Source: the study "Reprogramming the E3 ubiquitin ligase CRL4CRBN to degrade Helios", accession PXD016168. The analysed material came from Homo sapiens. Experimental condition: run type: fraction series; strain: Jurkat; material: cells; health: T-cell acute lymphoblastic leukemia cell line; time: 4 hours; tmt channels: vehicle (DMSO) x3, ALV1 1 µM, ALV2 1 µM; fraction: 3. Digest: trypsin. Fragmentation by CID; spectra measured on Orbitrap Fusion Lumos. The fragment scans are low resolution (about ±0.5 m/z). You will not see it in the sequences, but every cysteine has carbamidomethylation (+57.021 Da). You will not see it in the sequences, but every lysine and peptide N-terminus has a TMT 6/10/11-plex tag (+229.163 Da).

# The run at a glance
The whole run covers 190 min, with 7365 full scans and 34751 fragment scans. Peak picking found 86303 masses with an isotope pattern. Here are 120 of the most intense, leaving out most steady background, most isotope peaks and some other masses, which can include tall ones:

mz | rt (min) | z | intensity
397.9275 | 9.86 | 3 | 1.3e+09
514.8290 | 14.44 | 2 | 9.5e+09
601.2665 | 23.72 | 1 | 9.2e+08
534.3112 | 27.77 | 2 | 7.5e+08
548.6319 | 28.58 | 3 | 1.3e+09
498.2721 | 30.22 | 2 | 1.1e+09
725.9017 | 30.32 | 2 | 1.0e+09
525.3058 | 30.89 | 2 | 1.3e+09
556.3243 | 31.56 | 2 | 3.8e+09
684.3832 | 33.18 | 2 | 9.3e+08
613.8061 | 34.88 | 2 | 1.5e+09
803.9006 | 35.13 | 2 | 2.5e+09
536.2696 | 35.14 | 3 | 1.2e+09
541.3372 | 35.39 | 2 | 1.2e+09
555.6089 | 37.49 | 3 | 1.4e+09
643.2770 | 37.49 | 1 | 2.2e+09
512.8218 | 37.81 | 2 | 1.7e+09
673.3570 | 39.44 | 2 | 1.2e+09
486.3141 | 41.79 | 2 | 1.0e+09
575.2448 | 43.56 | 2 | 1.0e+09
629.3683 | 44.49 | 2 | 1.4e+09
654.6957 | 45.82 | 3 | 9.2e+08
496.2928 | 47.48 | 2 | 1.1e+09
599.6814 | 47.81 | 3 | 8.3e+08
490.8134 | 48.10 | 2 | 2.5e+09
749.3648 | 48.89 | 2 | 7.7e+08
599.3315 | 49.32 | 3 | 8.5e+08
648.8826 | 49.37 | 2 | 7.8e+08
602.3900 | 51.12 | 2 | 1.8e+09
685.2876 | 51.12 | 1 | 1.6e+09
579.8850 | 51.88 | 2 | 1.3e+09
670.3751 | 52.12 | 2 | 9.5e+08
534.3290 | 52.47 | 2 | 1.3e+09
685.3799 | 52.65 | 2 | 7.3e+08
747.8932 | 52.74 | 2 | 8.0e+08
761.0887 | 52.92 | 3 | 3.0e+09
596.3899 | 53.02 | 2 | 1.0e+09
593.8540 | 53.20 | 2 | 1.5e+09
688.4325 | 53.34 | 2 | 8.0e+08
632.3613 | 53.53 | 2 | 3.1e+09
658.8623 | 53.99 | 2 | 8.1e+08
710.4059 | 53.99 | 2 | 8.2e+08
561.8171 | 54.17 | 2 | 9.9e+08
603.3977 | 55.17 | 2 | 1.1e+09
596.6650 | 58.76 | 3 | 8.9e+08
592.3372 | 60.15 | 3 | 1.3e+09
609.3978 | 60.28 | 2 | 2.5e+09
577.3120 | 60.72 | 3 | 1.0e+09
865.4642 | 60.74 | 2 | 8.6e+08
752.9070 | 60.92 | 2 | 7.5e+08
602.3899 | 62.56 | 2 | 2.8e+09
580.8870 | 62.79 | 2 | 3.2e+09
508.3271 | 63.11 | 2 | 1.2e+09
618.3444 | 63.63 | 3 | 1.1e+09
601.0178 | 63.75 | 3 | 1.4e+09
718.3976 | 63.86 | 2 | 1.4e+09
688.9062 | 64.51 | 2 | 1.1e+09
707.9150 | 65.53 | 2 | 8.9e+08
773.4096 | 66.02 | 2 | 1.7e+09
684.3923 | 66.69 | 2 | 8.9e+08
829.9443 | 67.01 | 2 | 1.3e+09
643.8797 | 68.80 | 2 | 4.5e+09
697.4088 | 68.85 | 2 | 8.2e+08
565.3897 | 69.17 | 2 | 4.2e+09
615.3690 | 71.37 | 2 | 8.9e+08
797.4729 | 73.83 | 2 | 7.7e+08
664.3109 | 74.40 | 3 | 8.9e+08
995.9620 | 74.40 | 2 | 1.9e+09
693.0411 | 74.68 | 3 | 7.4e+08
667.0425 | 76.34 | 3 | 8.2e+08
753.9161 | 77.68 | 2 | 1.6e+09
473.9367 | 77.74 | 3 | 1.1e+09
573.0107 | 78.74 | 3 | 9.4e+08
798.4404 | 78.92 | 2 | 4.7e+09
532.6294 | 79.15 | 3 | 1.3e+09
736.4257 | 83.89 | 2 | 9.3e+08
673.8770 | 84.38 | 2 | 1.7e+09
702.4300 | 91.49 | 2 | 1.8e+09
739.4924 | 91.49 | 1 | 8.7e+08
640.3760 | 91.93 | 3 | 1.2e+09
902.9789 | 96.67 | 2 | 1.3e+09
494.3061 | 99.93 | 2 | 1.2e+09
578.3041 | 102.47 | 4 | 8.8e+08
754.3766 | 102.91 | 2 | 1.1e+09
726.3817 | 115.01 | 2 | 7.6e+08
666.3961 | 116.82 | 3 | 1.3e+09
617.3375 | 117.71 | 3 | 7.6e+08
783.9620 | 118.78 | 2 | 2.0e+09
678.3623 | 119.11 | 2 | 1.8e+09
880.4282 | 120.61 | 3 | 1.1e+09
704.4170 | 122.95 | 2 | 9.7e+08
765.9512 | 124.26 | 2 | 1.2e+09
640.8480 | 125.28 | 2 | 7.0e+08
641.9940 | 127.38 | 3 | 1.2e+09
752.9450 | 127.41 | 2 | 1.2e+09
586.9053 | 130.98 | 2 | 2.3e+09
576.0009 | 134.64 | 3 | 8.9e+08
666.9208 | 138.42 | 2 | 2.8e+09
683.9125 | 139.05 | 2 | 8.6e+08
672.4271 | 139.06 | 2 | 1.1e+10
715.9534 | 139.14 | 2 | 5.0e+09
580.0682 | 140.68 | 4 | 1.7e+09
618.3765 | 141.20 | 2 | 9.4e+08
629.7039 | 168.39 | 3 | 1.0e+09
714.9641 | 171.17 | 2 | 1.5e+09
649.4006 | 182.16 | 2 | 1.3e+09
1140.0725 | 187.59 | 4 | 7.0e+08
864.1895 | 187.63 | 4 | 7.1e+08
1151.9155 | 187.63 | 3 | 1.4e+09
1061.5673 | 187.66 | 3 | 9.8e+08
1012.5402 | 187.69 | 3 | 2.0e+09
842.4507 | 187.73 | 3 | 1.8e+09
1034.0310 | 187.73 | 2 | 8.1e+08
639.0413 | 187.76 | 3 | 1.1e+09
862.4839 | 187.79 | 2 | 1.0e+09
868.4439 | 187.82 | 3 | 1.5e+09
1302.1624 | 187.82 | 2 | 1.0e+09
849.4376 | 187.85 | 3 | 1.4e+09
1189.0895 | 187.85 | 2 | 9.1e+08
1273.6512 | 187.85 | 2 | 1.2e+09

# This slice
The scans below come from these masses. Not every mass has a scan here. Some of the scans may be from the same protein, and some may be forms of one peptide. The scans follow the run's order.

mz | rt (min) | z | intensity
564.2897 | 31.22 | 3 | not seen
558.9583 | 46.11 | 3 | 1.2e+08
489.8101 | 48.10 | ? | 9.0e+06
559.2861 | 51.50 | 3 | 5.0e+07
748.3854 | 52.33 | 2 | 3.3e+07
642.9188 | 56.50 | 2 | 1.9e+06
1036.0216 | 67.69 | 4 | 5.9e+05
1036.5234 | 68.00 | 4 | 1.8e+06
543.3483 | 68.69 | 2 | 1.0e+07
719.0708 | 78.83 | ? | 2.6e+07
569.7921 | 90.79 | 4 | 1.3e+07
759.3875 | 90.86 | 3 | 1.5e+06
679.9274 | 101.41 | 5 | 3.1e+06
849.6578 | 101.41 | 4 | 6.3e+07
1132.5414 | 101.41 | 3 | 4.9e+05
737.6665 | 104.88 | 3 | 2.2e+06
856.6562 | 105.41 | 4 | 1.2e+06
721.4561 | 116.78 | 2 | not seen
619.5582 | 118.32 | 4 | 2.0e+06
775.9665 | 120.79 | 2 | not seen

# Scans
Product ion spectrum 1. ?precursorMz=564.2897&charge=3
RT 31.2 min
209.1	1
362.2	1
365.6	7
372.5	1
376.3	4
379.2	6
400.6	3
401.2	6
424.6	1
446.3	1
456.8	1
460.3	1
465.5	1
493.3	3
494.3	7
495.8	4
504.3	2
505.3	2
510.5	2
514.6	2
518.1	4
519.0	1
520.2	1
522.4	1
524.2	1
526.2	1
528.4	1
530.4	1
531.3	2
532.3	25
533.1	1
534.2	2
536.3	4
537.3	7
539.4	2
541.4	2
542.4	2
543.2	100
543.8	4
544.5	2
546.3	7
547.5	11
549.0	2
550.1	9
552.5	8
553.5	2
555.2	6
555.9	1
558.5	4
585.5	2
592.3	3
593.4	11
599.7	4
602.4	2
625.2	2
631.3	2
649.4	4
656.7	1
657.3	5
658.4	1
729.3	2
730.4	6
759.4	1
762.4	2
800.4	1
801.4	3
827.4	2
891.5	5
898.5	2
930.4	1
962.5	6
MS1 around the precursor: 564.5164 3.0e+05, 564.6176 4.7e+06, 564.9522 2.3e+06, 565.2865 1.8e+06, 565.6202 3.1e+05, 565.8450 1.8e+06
Fragment ions:
- 379.2: y3+ +GFR
- 493.3: y4+ +N
- 592.3: y5+ +V
- 593.4: y11++
- 505.3: b2+ +M[Oxidation]Q
- 649.4: b4+ +GS
- 762.4: b5+ +L
- 891.5: b6+ +E
- 962.5: b7+ +A
- 550.1: b8++ +H
Top candidate: M[Oxidation]QGSLEAHVNGFR
ID confidence: 0.99
Source protein: FACT complex subunit SPT16 (SUPT16H, Q9Y5B9)

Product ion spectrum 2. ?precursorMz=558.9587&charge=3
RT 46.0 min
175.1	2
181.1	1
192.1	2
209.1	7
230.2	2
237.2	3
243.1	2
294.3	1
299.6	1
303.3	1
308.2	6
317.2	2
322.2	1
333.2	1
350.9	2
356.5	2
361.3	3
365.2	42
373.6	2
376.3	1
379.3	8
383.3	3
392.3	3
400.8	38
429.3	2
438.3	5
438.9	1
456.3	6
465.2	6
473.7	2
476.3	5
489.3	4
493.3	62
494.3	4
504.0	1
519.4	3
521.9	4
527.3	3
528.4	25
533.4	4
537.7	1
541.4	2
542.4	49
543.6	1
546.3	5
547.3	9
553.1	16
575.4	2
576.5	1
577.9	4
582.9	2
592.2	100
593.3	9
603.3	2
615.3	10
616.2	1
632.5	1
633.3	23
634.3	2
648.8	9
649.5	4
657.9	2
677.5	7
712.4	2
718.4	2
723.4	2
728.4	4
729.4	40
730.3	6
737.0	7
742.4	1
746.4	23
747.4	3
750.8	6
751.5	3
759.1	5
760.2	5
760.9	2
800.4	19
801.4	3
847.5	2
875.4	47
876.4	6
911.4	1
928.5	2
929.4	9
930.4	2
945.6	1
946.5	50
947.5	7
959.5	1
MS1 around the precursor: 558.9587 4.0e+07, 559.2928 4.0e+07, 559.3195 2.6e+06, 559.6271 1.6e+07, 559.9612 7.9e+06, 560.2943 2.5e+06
Compared with scan 1, the neutral mass is about 15.99 Da lighter. Recurring here: scan 1's y3+, y4+ and y5+. Shifted by that mass: that scan's b2+ to 489.3, b4+ to 633.3, b5+ to 746.4, b6+ to 875.4, b7+ to 946.5.
Fragment ions:
- 379.3: y3+ +GFR
- 493.3: y4+ +N
- 592.2: y5+ +V
- 729.4: y6+ +H
- 365.2: y6++
- 800.4: y7+ +A
- 400.8: y7++
- 929.4: y8+ +E
- 521.9: y9++ +L
- 361.3: b1+ +M
- 489.3: b2+ +Q
- 546.3: b3+ +G
- 633.3: b4+ +S
- 746.4: b5+ +L
- 875.4: b6+ +E
- 438.3: b6++
- 946.5: b7+ +A
- 473.7: b7++
- 542.4: b8++ +H
- 677.5: b11++ +VNG
- 750.8: b12++ +F
- 476.3: y4-NH3+
- 528.4: b3-H2O+
- 615.3: b4-H2O+
- 728.4: b5-H2O+
- 648.8: b10++ or y12-H2O++
- 553.1: prec-H2O+++
- 494.3: y4+ isotope
- 593.3: y5+ isotope
- 616.2: b4-H2O+ isotope
- 634.3: b4+ isotope
- 730.3: y6+ isotope
- 747.4: b5+ isotope
- 801.4: y7+ isotope
- 876.4: b6+ isotope
- 930.4: y8+ isotope
- 947.5: b7+ isotope
Top candidate: MQGSLEAHVNGFR
ID confidence: 0.99
Source protein: FACT complex subunit SPT16 (SUPT16H, Q9Y5B9)

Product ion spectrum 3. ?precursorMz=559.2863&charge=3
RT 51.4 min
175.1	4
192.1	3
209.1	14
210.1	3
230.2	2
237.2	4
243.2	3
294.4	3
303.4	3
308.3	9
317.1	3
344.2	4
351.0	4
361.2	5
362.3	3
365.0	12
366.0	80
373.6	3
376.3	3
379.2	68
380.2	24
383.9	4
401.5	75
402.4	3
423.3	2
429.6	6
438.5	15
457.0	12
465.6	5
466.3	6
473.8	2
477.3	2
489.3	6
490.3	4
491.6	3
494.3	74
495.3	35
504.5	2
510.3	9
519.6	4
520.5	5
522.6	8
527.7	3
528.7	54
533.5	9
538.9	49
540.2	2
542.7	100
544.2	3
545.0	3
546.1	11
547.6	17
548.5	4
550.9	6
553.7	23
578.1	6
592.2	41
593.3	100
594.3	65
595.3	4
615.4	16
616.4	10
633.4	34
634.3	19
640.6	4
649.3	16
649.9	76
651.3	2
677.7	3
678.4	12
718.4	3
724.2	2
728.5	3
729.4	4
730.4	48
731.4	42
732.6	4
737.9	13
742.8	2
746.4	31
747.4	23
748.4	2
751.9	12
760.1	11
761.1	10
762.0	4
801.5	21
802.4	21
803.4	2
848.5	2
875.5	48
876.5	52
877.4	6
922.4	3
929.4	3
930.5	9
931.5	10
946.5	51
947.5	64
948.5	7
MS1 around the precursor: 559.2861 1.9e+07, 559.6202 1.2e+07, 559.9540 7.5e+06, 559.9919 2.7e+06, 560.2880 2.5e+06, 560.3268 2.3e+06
Relative to scan 2, the neutral mass is about 0.98 Da heavier. Shared peaks include that scan's b2+, b4+, b5+, b6+, b6++, b7+, b8++ and y3+.
Fragment ions:
- 175.1: y1+ +R
- 379.2: y3+ +GF
- 494.3: y4+ +N[Deamidated]
- 593.3: y5+ +V
- 730.4: y6+ +H
- 366.0: y6++
- 801.5: y7+ +A
- 401.5: y7++
- 930.5: y8+ +E
- 522.6: y9++ +L
- 489.3: b2+ +MQ
- 633.4: b4+ +GS
- 746.4: b5+ +L
- 875.5: b6+ +E
- 438.5: b6++
- 946.5: b7+ +A
- 542.7: b8++ +H
- 592.2: b9++ +V
- 615.4: b4-H2O+
- 533.5: b8-H2O++
- 649.3: b10++ or y12-H2O++
- 553.7: prec-H2O+++
- 380.2: y3+ isotope
- 634.3: b4+ isotope
Top candidate: MQGSLEAHVN[Deamidated]GFR
ID confidence: 0.90
Source protein: FACT complex subunit SPT16 (SUPT16H, Q9Y5B9)

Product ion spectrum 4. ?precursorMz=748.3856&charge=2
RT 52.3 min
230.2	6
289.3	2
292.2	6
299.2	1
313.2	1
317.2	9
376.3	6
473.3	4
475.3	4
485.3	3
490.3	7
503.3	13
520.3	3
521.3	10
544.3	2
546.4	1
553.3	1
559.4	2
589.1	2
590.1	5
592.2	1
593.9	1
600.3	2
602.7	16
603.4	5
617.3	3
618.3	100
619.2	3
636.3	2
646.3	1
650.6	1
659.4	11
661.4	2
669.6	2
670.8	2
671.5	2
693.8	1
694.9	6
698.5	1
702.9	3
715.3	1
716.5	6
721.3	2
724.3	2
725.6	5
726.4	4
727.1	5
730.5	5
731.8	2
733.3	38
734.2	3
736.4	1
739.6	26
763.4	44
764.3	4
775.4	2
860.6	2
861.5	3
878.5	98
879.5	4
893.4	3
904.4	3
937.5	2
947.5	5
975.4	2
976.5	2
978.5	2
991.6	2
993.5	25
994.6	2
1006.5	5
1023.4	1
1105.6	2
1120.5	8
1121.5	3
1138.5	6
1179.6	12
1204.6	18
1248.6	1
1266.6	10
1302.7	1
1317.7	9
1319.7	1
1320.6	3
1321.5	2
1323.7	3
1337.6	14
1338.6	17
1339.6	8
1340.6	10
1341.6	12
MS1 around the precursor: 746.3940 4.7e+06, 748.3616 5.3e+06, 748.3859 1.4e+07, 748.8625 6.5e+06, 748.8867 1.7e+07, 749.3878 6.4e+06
Fragment ions:
- 376.3: y1+ +K
- 490.3: y2+ +N
- 603.4: y3+ +L
- 763.4: y4+ +C
- 878.5: y5+ +D
- 993.5: y6+ +N[Deamidated]
- 1179.6: y7+ +W
- 317.2: b1+ +S
- 503.3: b2+ +W
- 618.3: b3+ +N[Deamidated]
- 733.3: b4+ +D
- 893.4: b5+ +C
- 1006.5: b6+ +L
- 1120.5: b7+ +N
- 473.3: y2-NH3+
- 860.6: y5-H2O+
- 861.5: y5-NH3+
- 485.3: b2-H2O+
- 289.3: a1+
- 475.3: a2+
- 978.5: a6+
- 739.6: prec-H2O++
- 619.2: b3+ isotope
- 734.2: b4+ isotope
- 764.3: y4+ isotope
- 879.5: y5+ isotope
- 994.6: y6+ isotope
- 1121.5: b7+ isotope
Top candidate: SWN[Deamidated]DCLNK
ID confidence: 0.99
Source protein: FACT complex subunit SPT16 (SUPT16H, Q9Y5B9)

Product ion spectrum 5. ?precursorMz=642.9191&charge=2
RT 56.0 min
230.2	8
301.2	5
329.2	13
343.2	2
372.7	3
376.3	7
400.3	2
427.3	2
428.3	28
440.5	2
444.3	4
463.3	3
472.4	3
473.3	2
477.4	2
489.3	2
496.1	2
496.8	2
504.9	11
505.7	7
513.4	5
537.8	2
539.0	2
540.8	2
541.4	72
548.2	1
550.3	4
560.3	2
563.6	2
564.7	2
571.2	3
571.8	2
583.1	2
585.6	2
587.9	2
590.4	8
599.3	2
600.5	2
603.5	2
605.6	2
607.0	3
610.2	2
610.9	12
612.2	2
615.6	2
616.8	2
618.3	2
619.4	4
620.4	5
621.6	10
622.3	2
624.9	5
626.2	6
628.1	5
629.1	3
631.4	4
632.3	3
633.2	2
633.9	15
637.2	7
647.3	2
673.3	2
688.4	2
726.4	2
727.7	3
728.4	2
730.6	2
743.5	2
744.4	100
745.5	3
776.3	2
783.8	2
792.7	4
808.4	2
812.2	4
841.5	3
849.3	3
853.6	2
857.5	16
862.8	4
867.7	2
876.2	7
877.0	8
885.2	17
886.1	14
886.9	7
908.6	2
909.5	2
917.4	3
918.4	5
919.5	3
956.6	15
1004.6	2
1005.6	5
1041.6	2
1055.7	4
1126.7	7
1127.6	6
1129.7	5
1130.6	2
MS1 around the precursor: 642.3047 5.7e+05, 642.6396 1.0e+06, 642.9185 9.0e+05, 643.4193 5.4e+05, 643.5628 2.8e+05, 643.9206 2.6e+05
Fragment ions:
- 376.3: y1+ +K
- 463.3: y2+ +S
- 550.3: y3+ +S
- 744.4: y5+ +PP
- 857.5: y6+ +I
- 956.6: y7+ +V
- 329.2: b1+ +V
- 428.3: b2+ +V
- 541.4: b3+ +I
- 909.5: b7+
- 620.4: b4-H2O+
- 301.2: a1+
- 400.3: a2+
- 513.4: a3+
- 633.9: prec-H2O++
- 745.5: y5+ isotope
Top candidate: VVIPPSSK
ID confidence: 0.99
Source protein: Myocyte-specific enhancer factor 2A (MEF2A, Q02078)

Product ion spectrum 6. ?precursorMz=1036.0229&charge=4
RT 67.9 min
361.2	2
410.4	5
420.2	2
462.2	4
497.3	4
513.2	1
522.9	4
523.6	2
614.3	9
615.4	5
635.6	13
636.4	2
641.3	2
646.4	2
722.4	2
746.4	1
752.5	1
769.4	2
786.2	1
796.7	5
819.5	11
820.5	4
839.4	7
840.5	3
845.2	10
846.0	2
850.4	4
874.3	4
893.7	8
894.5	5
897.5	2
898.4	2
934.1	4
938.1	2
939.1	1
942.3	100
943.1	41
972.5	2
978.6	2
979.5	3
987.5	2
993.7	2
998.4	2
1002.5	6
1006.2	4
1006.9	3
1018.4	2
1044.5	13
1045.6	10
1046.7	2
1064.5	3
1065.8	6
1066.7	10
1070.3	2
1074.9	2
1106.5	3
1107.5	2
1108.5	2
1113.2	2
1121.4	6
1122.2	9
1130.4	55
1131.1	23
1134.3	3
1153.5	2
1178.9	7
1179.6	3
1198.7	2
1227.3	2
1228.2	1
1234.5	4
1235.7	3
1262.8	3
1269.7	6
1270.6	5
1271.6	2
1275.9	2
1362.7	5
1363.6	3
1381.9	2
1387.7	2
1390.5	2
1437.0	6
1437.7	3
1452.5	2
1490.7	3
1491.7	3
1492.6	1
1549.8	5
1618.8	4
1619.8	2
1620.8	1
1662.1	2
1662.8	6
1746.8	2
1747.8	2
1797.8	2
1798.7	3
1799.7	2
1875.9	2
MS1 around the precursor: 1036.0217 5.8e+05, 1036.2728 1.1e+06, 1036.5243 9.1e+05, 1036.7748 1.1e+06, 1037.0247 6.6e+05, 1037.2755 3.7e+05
Fragment ions:
- 497.3: y4+
- 819.5: y7+ +PPQ
- 410.4: y7++
- 1044.5: y9+ +PQ
- 522.9: y9++
- 1269.7: y11+ +PQ
- 635.6: y11++
- 845.2: y15++
- 942.3: y17++ +PP
- 1006.2: y18++ +Q
- 1070.3: y19++ +Q
- 1134.3: y20++ +Q
- 462.2: b2+ +MT
- 850.4: b6+
- 978.6: b7+ +Q
- 1106.5: b8+ +Q
- 1234.5: b9+ +Q
- 1362.7: b10+ +Q
- 1490.7: b11+ +Q
- 1618.8: b12+ +Q
- 1746.8: b13+ +Q
- 1130.4: b17++
- 820.5: y7+ isotope
- 1045.6: y9+ isotope
- 1107.5: b8+ isotope
- 1235.7: b9+ isotope
- 1270.6: y11+ isotope
- 1363.6: b10+ isotope
- 1491.7: b11+ isotope
- 1619.8: b12+ isotope
- 1747.8: b13+ isotope
Top candidate: MTPSGFQQQQQQQQQQQPPPPPQPQPQPPQPQPR
ID confidence: 0.99
Source protein: Myocyte-specific enhancer factor 2A (MEF2A, Q02078)

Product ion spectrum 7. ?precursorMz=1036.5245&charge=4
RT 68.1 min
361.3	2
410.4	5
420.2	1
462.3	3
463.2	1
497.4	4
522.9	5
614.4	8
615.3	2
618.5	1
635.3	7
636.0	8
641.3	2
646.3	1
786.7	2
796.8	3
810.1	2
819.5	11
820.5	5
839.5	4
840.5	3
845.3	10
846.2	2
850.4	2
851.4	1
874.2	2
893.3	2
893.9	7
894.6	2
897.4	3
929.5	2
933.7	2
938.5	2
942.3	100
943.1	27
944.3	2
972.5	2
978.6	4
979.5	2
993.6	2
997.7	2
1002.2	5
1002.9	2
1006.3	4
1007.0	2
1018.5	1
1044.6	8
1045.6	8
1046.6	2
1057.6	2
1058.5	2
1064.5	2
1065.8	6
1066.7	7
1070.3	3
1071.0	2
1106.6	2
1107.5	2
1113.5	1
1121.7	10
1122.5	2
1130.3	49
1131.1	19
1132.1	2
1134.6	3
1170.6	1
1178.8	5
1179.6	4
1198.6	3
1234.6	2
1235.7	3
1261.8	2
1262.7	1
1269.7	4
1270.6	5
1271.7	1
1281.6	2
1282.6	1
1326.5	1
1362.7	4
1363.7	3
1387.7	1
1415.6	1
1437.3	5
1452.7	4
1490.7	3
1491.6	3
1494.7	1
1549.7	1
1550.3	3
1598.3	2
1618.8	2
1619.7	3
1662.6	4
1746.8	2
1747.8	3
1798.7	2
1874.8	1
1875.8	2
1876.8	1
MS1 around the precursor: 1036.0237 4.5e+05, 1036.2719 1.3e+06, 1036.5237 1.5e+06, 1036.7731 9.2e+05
Fragment ions:
- 497.4: y4+
- 819.5: y7+ +PPQ
- 410.4: y7++
- 1044.6: y9+ +PQ
- 522.9: y9++
- 1269.7: y11+ +PQ
- 635.3: y11++
- 845.3: y15++
- 893.9: y16++ +P
- 942.3: y17++ +P
- 1134.6: y20++ +QQQ
- 1198.6: y21++ +Q
- 462.3: b2+ +MT
- 850.4: b6+
- 978.6: b7+ +Q
- 1234.6: b9+ +QQ
- 1362.7: b10+ +Q
- 1490.7: b11+ +Q
- 1130.3: b17++
- 1178.8: b18++ +P
- 1437.3: b23++
- 1662.6: b27++
- 820.5: y7+ isotope
- 851.4: b6+ isotope
- 979.5: b7+ isotope
- 1491.6: b11+ isotope
Top candidate: MTPSGFQQQQQQQQQQQPPPPPQ[Deamidated]PQPQPPQPQPR at M+1
ID confidence: 0.25
Not ruled out: MTPSGFQQQQQQQQQQQPPPPPQPQPQPPQPQPR at M+2 (0.15); MTPSGFQQQQQQQQ[Deamidated]QQQPPPPPQPQPQPPQPQPR at M+1 (0.05); MTPSGFQQQQQQQQQ[Deamidated]QQPPPPPQPQPQPPQPQPR at M+1 (0.05)
The extra dalton could be deamidation or an isotope peak.
Source protein: Myocyte-specific enhancer factor 2A (MEF2A, Q02078), if the peptide is right

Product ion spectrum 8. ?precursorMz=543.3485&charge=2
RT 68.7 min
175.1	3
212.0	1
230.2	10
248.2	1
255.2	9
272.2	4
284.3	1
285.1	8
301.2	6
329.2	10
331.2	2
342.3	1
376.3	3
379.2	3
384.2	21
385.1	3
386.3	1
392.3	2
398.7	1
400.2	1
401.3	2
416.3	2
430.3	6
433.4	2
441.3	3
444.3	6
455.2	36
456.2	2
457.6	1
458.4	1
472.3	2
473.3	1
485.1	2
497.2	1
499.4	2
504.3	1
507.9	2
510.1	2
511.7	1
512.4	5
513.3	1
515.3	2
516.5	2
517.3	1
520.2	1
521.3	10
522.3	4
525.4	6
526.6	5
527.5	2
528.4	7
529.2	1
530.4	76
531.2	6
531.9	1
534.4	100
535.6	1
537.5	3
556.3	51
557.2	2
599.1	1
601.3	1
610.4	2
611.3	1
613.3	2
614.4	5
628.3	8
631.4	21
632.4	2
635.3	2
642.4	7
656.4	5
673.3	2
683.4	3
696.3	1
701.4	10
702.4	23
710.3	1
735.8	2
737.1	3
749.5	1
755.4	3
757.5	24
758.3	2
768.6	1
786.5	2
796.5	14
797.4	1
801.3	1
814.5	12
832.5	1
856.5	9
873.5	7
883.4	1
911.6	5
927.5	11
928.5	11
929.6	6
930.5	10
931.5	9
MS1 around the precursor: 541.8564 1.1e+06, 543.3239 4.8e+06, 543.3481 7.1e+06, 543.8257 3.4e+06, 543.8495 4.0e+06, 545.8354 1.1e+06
Fragment ions:
- 175.1: y1+ +R
- 272.2: y2+ +P
- 472.3: y4+ +SL
- 656.4: y6+ +IA
- 757.5: y7+ +T
- 379.2: y7++
- 329.2: b1+ +V
- 430.3: b2+ +T
- 614.4: b4+ +IA
- 701.4: b5+ +S
- 814.5: b6+ +L
- 911.6: b7+ +P
- 255.2: y2-NH3+
- 455.2: y4-NH3+
- 683.4: b5-H2O+
- 796.5: b6-H2O+
- 301.2: a1+
- 786.5: a6+
- 534.4: prec-H2O++
- 456.2: y4-NH3+ isotope
- 758.3: y7+ isotope
- 797.4: b6-H2O+ isotope
Top candidate: VTIASLPR
ID confidence: 0.99
Source protein: Inositol 1,4,5-triphosphate receptor associated 2 (IRAG2, Q12912)

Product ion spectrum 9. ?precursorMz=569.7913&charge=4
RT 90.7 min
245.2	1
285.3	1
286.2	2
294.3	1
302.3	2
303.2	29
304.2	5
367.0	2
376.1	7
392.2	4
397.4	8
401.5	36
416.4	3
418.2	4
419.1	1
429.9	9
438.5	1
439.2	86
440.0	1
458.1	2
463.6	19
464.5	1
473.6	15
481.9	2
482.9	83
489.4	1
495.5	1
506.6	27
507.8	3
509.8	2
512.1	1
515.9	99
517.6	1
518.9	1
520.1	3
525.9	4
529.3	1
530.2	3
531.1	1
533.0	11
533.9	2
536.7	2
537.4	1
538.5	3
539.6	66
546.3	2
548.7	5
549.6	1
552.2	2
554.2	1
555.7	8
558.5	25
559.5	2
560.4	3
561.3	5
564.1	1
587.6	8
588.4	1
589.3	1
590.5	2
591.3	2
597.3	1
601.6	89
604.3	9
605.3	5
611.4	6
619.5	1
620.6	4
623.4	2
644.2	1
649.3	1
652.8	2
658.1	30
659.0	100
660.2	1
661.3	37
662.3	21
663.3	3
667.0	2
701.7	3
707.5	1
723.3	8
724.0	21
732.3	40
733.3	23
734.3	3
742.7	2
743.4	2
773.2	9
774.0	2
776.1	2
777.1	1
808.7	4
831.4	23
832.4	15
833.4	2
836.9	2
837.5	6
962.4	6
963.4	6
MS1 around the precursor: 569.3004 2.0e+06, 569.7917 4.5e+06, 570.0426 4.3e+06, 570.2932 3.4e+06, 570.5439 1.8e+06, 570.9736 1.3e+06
Fragment ions:
- 303.2: y2+ +QR
- 418.2: y3+ +D
- 604.3: y4+ +W
- 661.3: y5+ +G
- 732.3: y6+ +A
- 831.4: y7+ +V
- 962.4: y8+ +M
- 538.5: y9++ +L
- 533.0: b7++
- 601.6: b8++ +H
- 401.5: b8+++
- 658.1: b9++ +L
- 439.2: b9+++
- 723.3: b10++ +M
- 482.9: b10+++
- 773.2: b11++ +V
- 515.9: b11+++
- 539.6: b12+++ +A
- 558.5: b13+++ +G
- 659.0: b15+++ +WD
- 286.2: y2-NH3+
- 419.1: y3+ isotope
- 605.3: y4+ isotope
- 662.3: y5+ isotope
- 733.3: y6+ isotope
- 832.4: y7+ isotope
Top candidate: YREDLSAHLMVAGWDQR
ID confidence: 0.99
Source protein: Proteasome subunit beta type-9 (PSMB9, P28065)

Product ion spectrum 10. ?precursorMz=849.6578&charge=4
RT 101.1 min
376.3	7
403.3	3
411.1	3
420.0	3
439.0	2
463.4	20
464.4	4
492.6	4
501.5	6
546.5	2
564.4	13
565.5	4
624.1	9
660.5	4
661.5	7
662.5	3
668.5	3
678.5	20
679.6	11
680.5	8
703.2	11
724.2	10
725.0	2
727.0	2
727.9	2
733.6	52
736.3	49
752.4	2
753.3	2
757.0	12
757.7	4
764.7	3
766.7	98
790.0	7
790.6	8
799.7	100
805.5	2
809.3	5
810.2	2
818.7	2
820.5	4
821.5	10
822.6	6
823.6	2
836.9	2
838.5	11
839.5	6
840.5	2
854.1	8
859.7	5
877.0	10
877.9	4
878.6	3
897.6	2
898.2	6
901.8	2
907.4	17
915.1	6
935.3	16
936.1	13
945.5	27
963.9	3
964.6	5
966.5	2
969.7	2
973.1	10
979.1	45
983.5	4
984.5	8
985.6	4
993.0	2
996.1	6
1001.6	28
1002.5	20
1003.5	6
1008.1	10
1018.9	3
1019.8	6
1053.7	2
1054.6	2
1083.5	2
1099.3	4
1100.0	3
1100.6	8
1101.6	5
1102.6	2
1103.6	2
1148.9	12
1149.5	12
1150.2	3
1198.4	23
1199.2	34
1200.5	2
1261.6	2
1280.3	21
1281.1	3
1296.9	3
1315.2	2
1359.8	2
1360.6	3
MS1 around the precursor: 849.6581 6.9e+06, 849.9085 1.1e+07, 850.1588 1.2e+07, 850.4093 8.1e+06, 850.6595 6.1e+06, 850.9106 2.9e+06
Fragment ions:
- 376.3: y1+ +K
- 463.4: y2+ +S
- 564.4: y3+ +T
- 678.5: y4+ +N
- 838.5: y5+ +C
- 1001.6: y6+ +Y
- 1100.6: y7+ +V
- 668.5: b4+
- 805.5: b5+ +H
- 403.3: b5++
- 724.2: b10++
- 935.3: b14++
- 1148.9: b18++
- 1198.4: b19++ +V
- 660.5: y4-H2O+
- 820.5: y5-H2O+
- 821.5: y5-NH3+
- 984.5: y6-NH3+
- 464.4: y2+ isotope
- 565.5: y3+ isotope
- 679.6: y4+ isotope
- 822.6: y5-NH3+ isotope
- 839.5: y5+ isotope
- 985.6: y6-NH3+ isotope
- 1002.5: y6+ isotope
- 1101.6: y7+ isotope
Top candidate: DLPIHACSYCGIHDPACVVYCNTSK
ID confidence: 0.99
Source protein: Regulator of nonsense transcripts 1 (UPF1, Q92900)

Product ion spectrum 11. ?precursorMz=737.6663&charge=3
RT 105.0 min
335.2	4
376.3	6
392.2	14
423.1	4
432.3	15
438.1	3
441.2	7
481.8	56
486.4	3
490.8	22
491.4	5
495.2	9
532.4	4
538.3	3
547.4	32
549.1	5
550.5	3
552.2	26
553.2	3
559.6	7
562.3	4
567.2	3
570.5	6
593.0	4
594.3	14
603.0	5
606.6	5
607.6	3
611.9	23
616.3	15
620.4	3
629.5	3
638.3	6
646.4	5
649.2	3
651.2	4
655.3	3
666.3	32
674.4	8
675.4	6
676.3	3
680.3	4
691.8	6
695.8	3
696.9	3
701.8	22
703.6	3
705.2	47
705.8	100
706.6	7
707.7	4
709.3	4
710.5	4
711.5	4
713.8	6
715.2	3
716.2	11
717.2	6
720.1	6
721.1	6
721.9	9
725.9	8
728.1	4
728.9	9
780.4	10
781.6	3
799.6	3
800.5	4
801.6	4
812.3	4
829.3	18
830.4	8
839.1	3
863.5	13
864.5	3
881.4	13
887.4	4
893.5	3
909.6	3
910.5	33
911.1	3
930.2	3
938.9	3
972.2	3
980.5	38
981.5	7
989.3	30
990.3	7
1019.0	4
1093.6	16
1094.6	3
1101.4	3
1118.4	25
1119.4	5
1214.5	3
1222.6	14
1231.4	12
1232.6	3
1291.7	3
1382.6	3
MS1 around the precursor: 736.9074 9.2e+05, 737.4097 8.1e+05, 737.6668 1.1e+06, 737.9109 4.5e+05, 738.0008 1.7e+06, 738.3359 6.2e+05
Fragment ions:
- 335.2: y2+ +CR
- 392.2: y3+ +G
- 552.2: y4+ +C
- 666.3: y5+ +N
- 829.3: y6+ +Y
- 989.3: y7+ +C
- 495.2: y7++
- 1118.4: y8+ +E
- 1231.4: y9+ +L
- 616.3: y9++
- 716.2: y11++ +TV
- 594.3: b4+
- 780.4: b6+ +GE
- 881.4: b7+ +T
- 980.5: b8+ +V
- 490.8: b8++
- 1093.6: b9+ +L
- 547.4: b9++
- 1222.6: b10+ +E
- 611.9: b10++
- 1382.6: b11+ +C
- 910.5: b14++ +YNC
- 1019.0: b16++ +GC
- 649.2: y5-NH3+
- 812.3: y6-NH3+
- 863.5: b7-H2O+
- 481.8: b8-H2O++
- 553.2: y4+ isotope
- 781.6: b6+ isotope
- 864.5: b7-H2O+ isotope
- 981.5: b8+ isotope
- 990.3: y7+ isotope
- 1094.6: b9+ isotope
- 1119.4: y8+ isotope
- 1232.6: y9+ isotope
Top candidate: D[Dehydrated]GPLGETVLECYNCGCR
ID confidence: 0.85
Source protein: Regulator of nonsense transcripts 1 (UPF1, Q92900)

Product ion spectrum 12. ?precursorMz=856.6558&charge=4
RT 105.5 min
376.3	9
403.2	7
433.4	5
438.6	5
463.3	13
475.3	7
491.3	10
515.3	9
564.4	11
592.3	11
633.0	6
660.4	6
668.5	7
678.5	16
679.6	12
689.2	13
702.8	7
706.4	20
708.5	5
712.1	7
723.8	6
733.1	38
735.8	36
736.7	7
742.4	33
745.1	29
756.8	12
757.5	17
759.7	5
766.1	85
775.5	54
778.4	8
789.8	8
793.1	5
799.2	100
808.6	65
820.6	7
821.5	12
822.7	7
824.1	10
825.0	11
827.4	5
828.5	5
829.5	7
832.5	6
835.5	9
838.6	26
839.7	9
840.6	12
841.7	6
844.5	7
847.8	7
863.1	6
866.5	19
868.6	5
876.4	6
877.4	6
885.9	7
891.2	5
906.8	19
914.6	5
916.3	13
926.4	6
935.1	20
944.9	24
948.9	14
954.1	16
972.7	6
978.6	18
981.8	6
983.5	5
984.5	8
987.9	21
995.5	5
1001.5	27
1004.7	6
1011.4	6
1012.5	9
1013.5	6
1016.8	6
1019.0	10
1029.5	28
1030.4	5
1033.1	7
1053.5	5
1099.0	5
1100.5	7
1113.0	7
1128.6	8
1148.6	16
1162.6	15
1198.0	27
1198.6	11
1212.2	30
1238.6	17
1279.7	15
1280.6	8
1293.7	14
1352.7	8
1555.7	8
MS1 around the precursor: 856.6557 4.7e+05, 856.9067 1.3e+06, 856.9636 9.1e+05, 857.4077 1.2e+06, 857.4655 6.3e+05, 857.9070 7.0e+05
Against scan 10, the neutral mass is about 27.99 Da heavier. Recurring here: that scan's b4+, b10++, b14++, b18++, b19++, y1+ and y2+. Shifted by that mass: that scan's y3+ to 592.3, y4+ to 706.4, y5+ to 866.5, y6+ to 1029.5, y7+ to 1128.6.
Fragment ions:
- 376.3: y1+ +K
- 463.3: y2+ +S
- 592.3: y3+ +T[Formyl]
- 706.4: y4+ +N
- 866.5: y5+ +C
- 1029.5: y6+ +Y
- 515.3: y6++
- 1128.6: y7+ +V
- 1555.7: y11+
- 778.4: y11++
- 668.5: b4+
- 876.4: b6+ +HA
- 723.8: b10++
- 808.6: b12++ +GI
- 935.1: b14++ +HD
- 1019.0: b16++ +PA
- 1099.0: b17++ +C
- 733.1: b17+++
- 1148.6: b18++ +V
- 766.1: b18+++
- 1198.0: b19++ +V
- 799.2: b19+++
- 1279.7: b20++ +Y
- 987.9: b23+++ +CNT[Formyl]
- 1012.5: y6-NH3+
- 1013.5: y6-NH3+ isotope
- 1030.4: y6+ isotope
Top candidate: DLPIHACSYCGIHDPACVVYCNT[Formyl]SK
ID confidence: 0.50
Not ruled out: DLPIHACSYCGIHDPACVVYCNTS[Formyl]K (0.35)
Same sequence; the site is what is uncertain.
Source protein: Regulator of nonsense transcripts 1 (UPF1, Q92900)

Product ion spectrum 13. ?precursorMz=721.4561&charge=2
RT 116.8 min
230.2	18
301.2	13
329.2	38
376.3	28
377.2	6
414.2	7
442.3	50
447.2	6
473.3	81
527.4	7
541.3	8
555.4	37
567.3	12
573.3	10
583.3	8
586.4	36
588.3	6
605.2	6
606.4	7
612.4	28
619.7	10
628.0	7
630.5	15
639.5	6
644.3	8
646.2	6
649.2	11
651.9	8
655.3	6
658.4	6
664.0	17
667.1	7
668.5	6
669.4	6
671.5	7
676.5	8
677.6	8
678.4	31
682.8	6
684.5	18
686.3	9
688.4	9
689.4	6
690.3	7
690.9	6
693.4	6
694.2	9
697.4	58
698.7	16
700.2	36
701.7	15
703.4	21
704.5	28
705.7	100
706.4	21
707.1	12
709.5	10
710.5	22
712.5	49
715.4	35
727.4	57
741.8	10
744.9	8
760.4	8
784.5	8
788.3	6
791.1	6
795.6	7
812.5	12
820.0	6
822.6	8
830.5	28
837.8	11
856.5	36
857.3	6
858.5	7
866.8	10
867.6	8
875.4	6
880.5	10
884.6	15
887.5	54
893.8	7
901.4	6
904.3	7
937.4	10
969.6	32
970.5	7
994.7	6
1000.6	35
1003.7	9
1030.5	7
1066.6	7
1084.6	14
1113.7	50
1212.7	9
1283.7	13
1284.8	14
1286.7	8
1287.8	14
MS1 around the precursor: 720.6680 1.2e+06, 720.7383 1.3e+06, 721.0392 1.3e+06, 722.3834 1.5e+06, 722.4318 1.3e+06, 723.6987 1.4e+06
Fragment ions:
- 376.3: y1+ +K
- 473.3: y2+ +P
- 586.4: y3+ +L
- 715.4: y4+ +E
- 830.5: y5+ +N[Deamidated]
- 887.5: y6+ +G
- 1000.6: y7+ +L
- 1113.7: y8+ +I
- 329.2: b1+ +V
- 442.3: b2+ +I
- 555.4: b3+ +L
- 612.4: b4+ +G
- 727.4: b5+ +N[Deamidated]
- 856.5: b6+ +E
- 969.6: b7+ +L
- 1066.6: b8+ +P
- 812.5: y5-H2O+
- 709.5: b5-H2O+
- 710.5: b5-NH3+
- 301.2: a1+
- 527.4: a3+
- 712.5: prec-H2O++
- 377.2: y1+ isotope
- 857.3: b6+ isotope
- 970.5: b7+ isotope
Top candidate: VILGN[Deamidated]ELPK
ID confidence: 0.99
Source protein: Proteasome subunit beta type-9 (PSMB9, P28065)

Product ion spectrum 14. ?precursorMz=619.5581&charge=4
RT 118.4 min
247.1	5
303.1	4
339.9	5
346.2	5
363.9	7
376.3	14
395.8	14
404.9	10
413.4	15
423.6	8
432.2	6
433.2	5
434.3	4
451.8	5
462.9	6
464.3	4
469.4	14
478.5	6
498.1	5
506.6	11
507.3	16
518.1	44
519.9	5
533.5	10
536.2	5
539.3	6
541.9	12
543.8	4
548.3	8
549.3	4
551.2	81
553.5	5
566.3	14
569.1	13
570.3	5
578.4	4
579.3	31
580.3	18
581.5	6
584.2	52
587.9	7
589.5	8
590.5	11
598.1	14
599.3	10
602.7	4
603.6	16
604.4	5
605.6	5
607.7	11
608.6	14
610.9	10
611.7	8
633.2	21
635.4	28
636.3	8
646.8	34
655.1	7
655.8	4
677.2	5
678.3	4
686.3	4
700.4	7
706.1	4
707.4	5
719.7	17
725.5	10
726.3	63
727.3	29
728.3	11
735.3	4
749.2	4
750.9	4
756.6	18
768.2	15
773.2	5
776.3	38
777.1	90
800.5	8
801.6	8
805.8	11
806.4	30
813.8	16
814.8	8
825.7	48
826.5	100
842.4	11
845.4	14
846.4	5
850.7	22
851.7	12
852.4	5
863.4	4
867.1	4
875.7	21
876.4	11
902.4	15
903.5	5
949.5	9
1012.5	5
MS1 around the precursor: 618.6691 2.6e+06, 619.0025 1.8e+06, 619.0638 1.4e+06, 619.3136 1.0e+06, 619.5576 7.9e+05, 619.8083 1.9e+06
Fragment ions:
- 303.1: y2+ +QR
- 432.2: y3+ +E
- 579.3: y4+ +F
- 726.3: y5+ +M[Oxidation]
- 413.4: y6++ +V
- 635.4: b8++
- 719.7: b10++ +PA
- 776.3: b11++ +N
- 518.1: b11+++
- 551.2: b12+++ +V
- 875.7: b13++ +V
- 584.2: b13+++
- 633.2: b14+++ +M[Oxidation]
- 825.7: y6+ or b12++
- 727.3: y5+ isotope
Top candidate: EHNFFHLDPANVVM[Oxidation]FEQR
ID confidence: 0.95
Source protein: UDP-N-acetylhexosamine pyrophosphorylase-like protein 1 (UAP1L1, Q3KQV9)

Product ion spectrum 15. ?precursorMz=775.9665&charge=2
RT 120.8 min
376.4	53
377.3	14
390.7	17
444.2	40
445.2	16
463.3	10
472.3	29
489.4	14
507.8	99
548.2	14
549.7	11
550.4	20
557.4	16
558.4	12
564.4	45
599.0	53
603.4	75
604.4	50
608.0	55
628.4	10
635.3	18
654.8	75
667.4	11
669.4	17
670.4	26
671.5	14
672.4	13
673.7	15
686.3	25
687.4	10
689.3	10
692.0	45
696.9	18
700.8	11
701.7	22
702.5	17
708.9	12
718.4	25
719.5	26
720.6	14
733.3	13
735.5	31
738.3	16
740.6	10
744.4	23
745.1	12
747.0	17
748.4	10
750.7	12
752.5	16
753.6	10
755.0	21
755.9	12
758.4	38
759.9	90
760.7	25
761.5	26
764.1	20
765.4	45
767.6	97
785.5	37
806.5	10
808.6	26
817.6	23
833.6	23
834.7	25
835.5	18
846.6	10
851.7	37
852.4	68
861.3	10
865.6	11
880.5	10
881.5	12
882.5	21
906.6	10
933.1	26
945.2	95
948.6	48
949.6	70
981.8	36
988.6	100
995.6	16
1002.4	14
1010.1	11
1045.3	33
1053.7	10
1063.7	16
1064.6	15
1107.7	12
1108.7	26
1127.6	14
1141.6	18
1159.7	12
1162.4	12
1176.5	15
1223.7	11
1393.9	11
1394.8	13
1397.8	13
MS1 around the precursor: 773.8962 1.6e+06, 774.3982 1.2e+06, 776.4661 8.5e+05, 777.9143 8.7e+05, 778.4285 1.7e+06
Fragment ions:
- 376.4: y1+ +K
- 489.4: y2+ +I
- 603.4: y3+ +N
- 718.4: y4+ +N[Deamidated]
- 881.5: y5+ +Y
- 1107.7: y7+ +IL
- 444.2: b2+ +VD
- 557.4: b3+ +I
- 670.4: b4+ +L
- 833.6: b5+ +Y
- 948.6: b6+ +N[Deamidated]
- 472.3: y2-NH3+
- 377.3: y1+ isotope
- 445.2: b2+ isotope
- 671.5: b4+ isotope
Top candidate: VDILYN[Deamidated]NIK
ID confidence: 0.70
Source protein: FACT complex subunit SPT16 (SUPT16H, Q9Y5B9), if the peptide is right

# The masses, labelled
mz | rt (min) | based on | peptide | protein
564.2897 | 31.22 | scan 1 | M[Oxidation]QGSLEAHVNGFR | SUPT16H
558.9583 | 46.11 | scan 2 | MQGSLEAHVNGFR | SUPT16H
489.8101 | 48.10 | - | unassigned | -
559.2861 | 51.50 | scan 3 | MQGSLEAHVN[Deamidated]GFR | SUPT16H
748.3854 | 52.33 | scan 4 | SWN[Deamidated]DCLNK | SUPT16H
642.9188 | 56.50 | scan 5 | VVIPPSSK | MEF2A
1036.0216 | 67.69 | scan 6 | MTPSGFQQQQQQQQQQQPPPPPQPQPQPPQPQPR | MEF2A
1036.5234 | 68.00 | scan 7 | MTPSGFQQQQQQQQQQQPPPPPQ[Deamidated]PQPQPPQPQPR at M+1 (only a guess) | MEF2A, if the peptide is right
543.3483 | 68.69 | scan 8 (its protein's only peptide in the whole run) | VTIASLPR | IRAG2 (rests on one peptide)
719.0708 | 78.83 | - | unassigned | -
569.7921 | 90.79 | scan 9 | YREDLSAHLMVAGWDQR | PSMB9
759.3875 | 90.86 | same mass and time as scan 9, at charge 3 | YREDLSAHLMVAGWDQR | PSMB9
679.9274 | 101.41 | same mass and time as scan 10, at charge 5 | DLPIHACSYCGIHDPACVVYCNTSK | UPF1
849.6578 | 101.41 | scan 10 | DLPIHACSYCGIHDPACVVYCNTSK | UPF1
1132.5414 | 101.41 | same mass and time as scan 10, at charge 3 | DLPIHACSYCGIHDPACVVYCNTSK | UPF1
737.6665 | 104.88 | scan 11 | D[Dehydrated]GPLGETVLECYNCGCR | UPF1
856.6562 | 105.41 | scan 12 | DLPIHACSYCGIHDPACVVYCNT[Formyl]SK (site uncertain) | UPF1
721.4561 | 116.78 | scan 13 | VILGN[Deamidated]ELPK | PSMB9
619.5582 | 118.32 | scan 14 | EHNFFHLDPANVVM[Oxidation]FEQR | UAP1L1
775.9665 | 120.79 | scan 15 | VDILYN[Deamidated]NIK (uncertain) | SUPT16H, if the peptide is right

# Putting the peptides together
- Scans 1, 2, 3 and 4: 2 peptides of FACT complex subunit SPT16 (SUPT16H, Q9Y5B9). These scans cover residues 149-156 and 676-688 of its 1047 residues. Scan 15 may belong here too.
- Scans 5 and 6: 2 peptides of Myocyte-specific enhancer factor 2A (MEF2A, Q02078). These scans cover residues 275-282 and 414-447 of its 507 residues. Scan 7 may belong here too.
- Scans 9 and 13: 2 peptides of Proteasome subunit beta type-9 (PSMB9, P28065). These scans cover residues 110-126 and 207-215 of its 219 residues.
- Scans 10, 11 and 12: 2 peptides of Regulator of nonsense transcripts 1 (UPF1, Q92900). These scans cover residues 117-141 and 173-189 of its 1129 residues.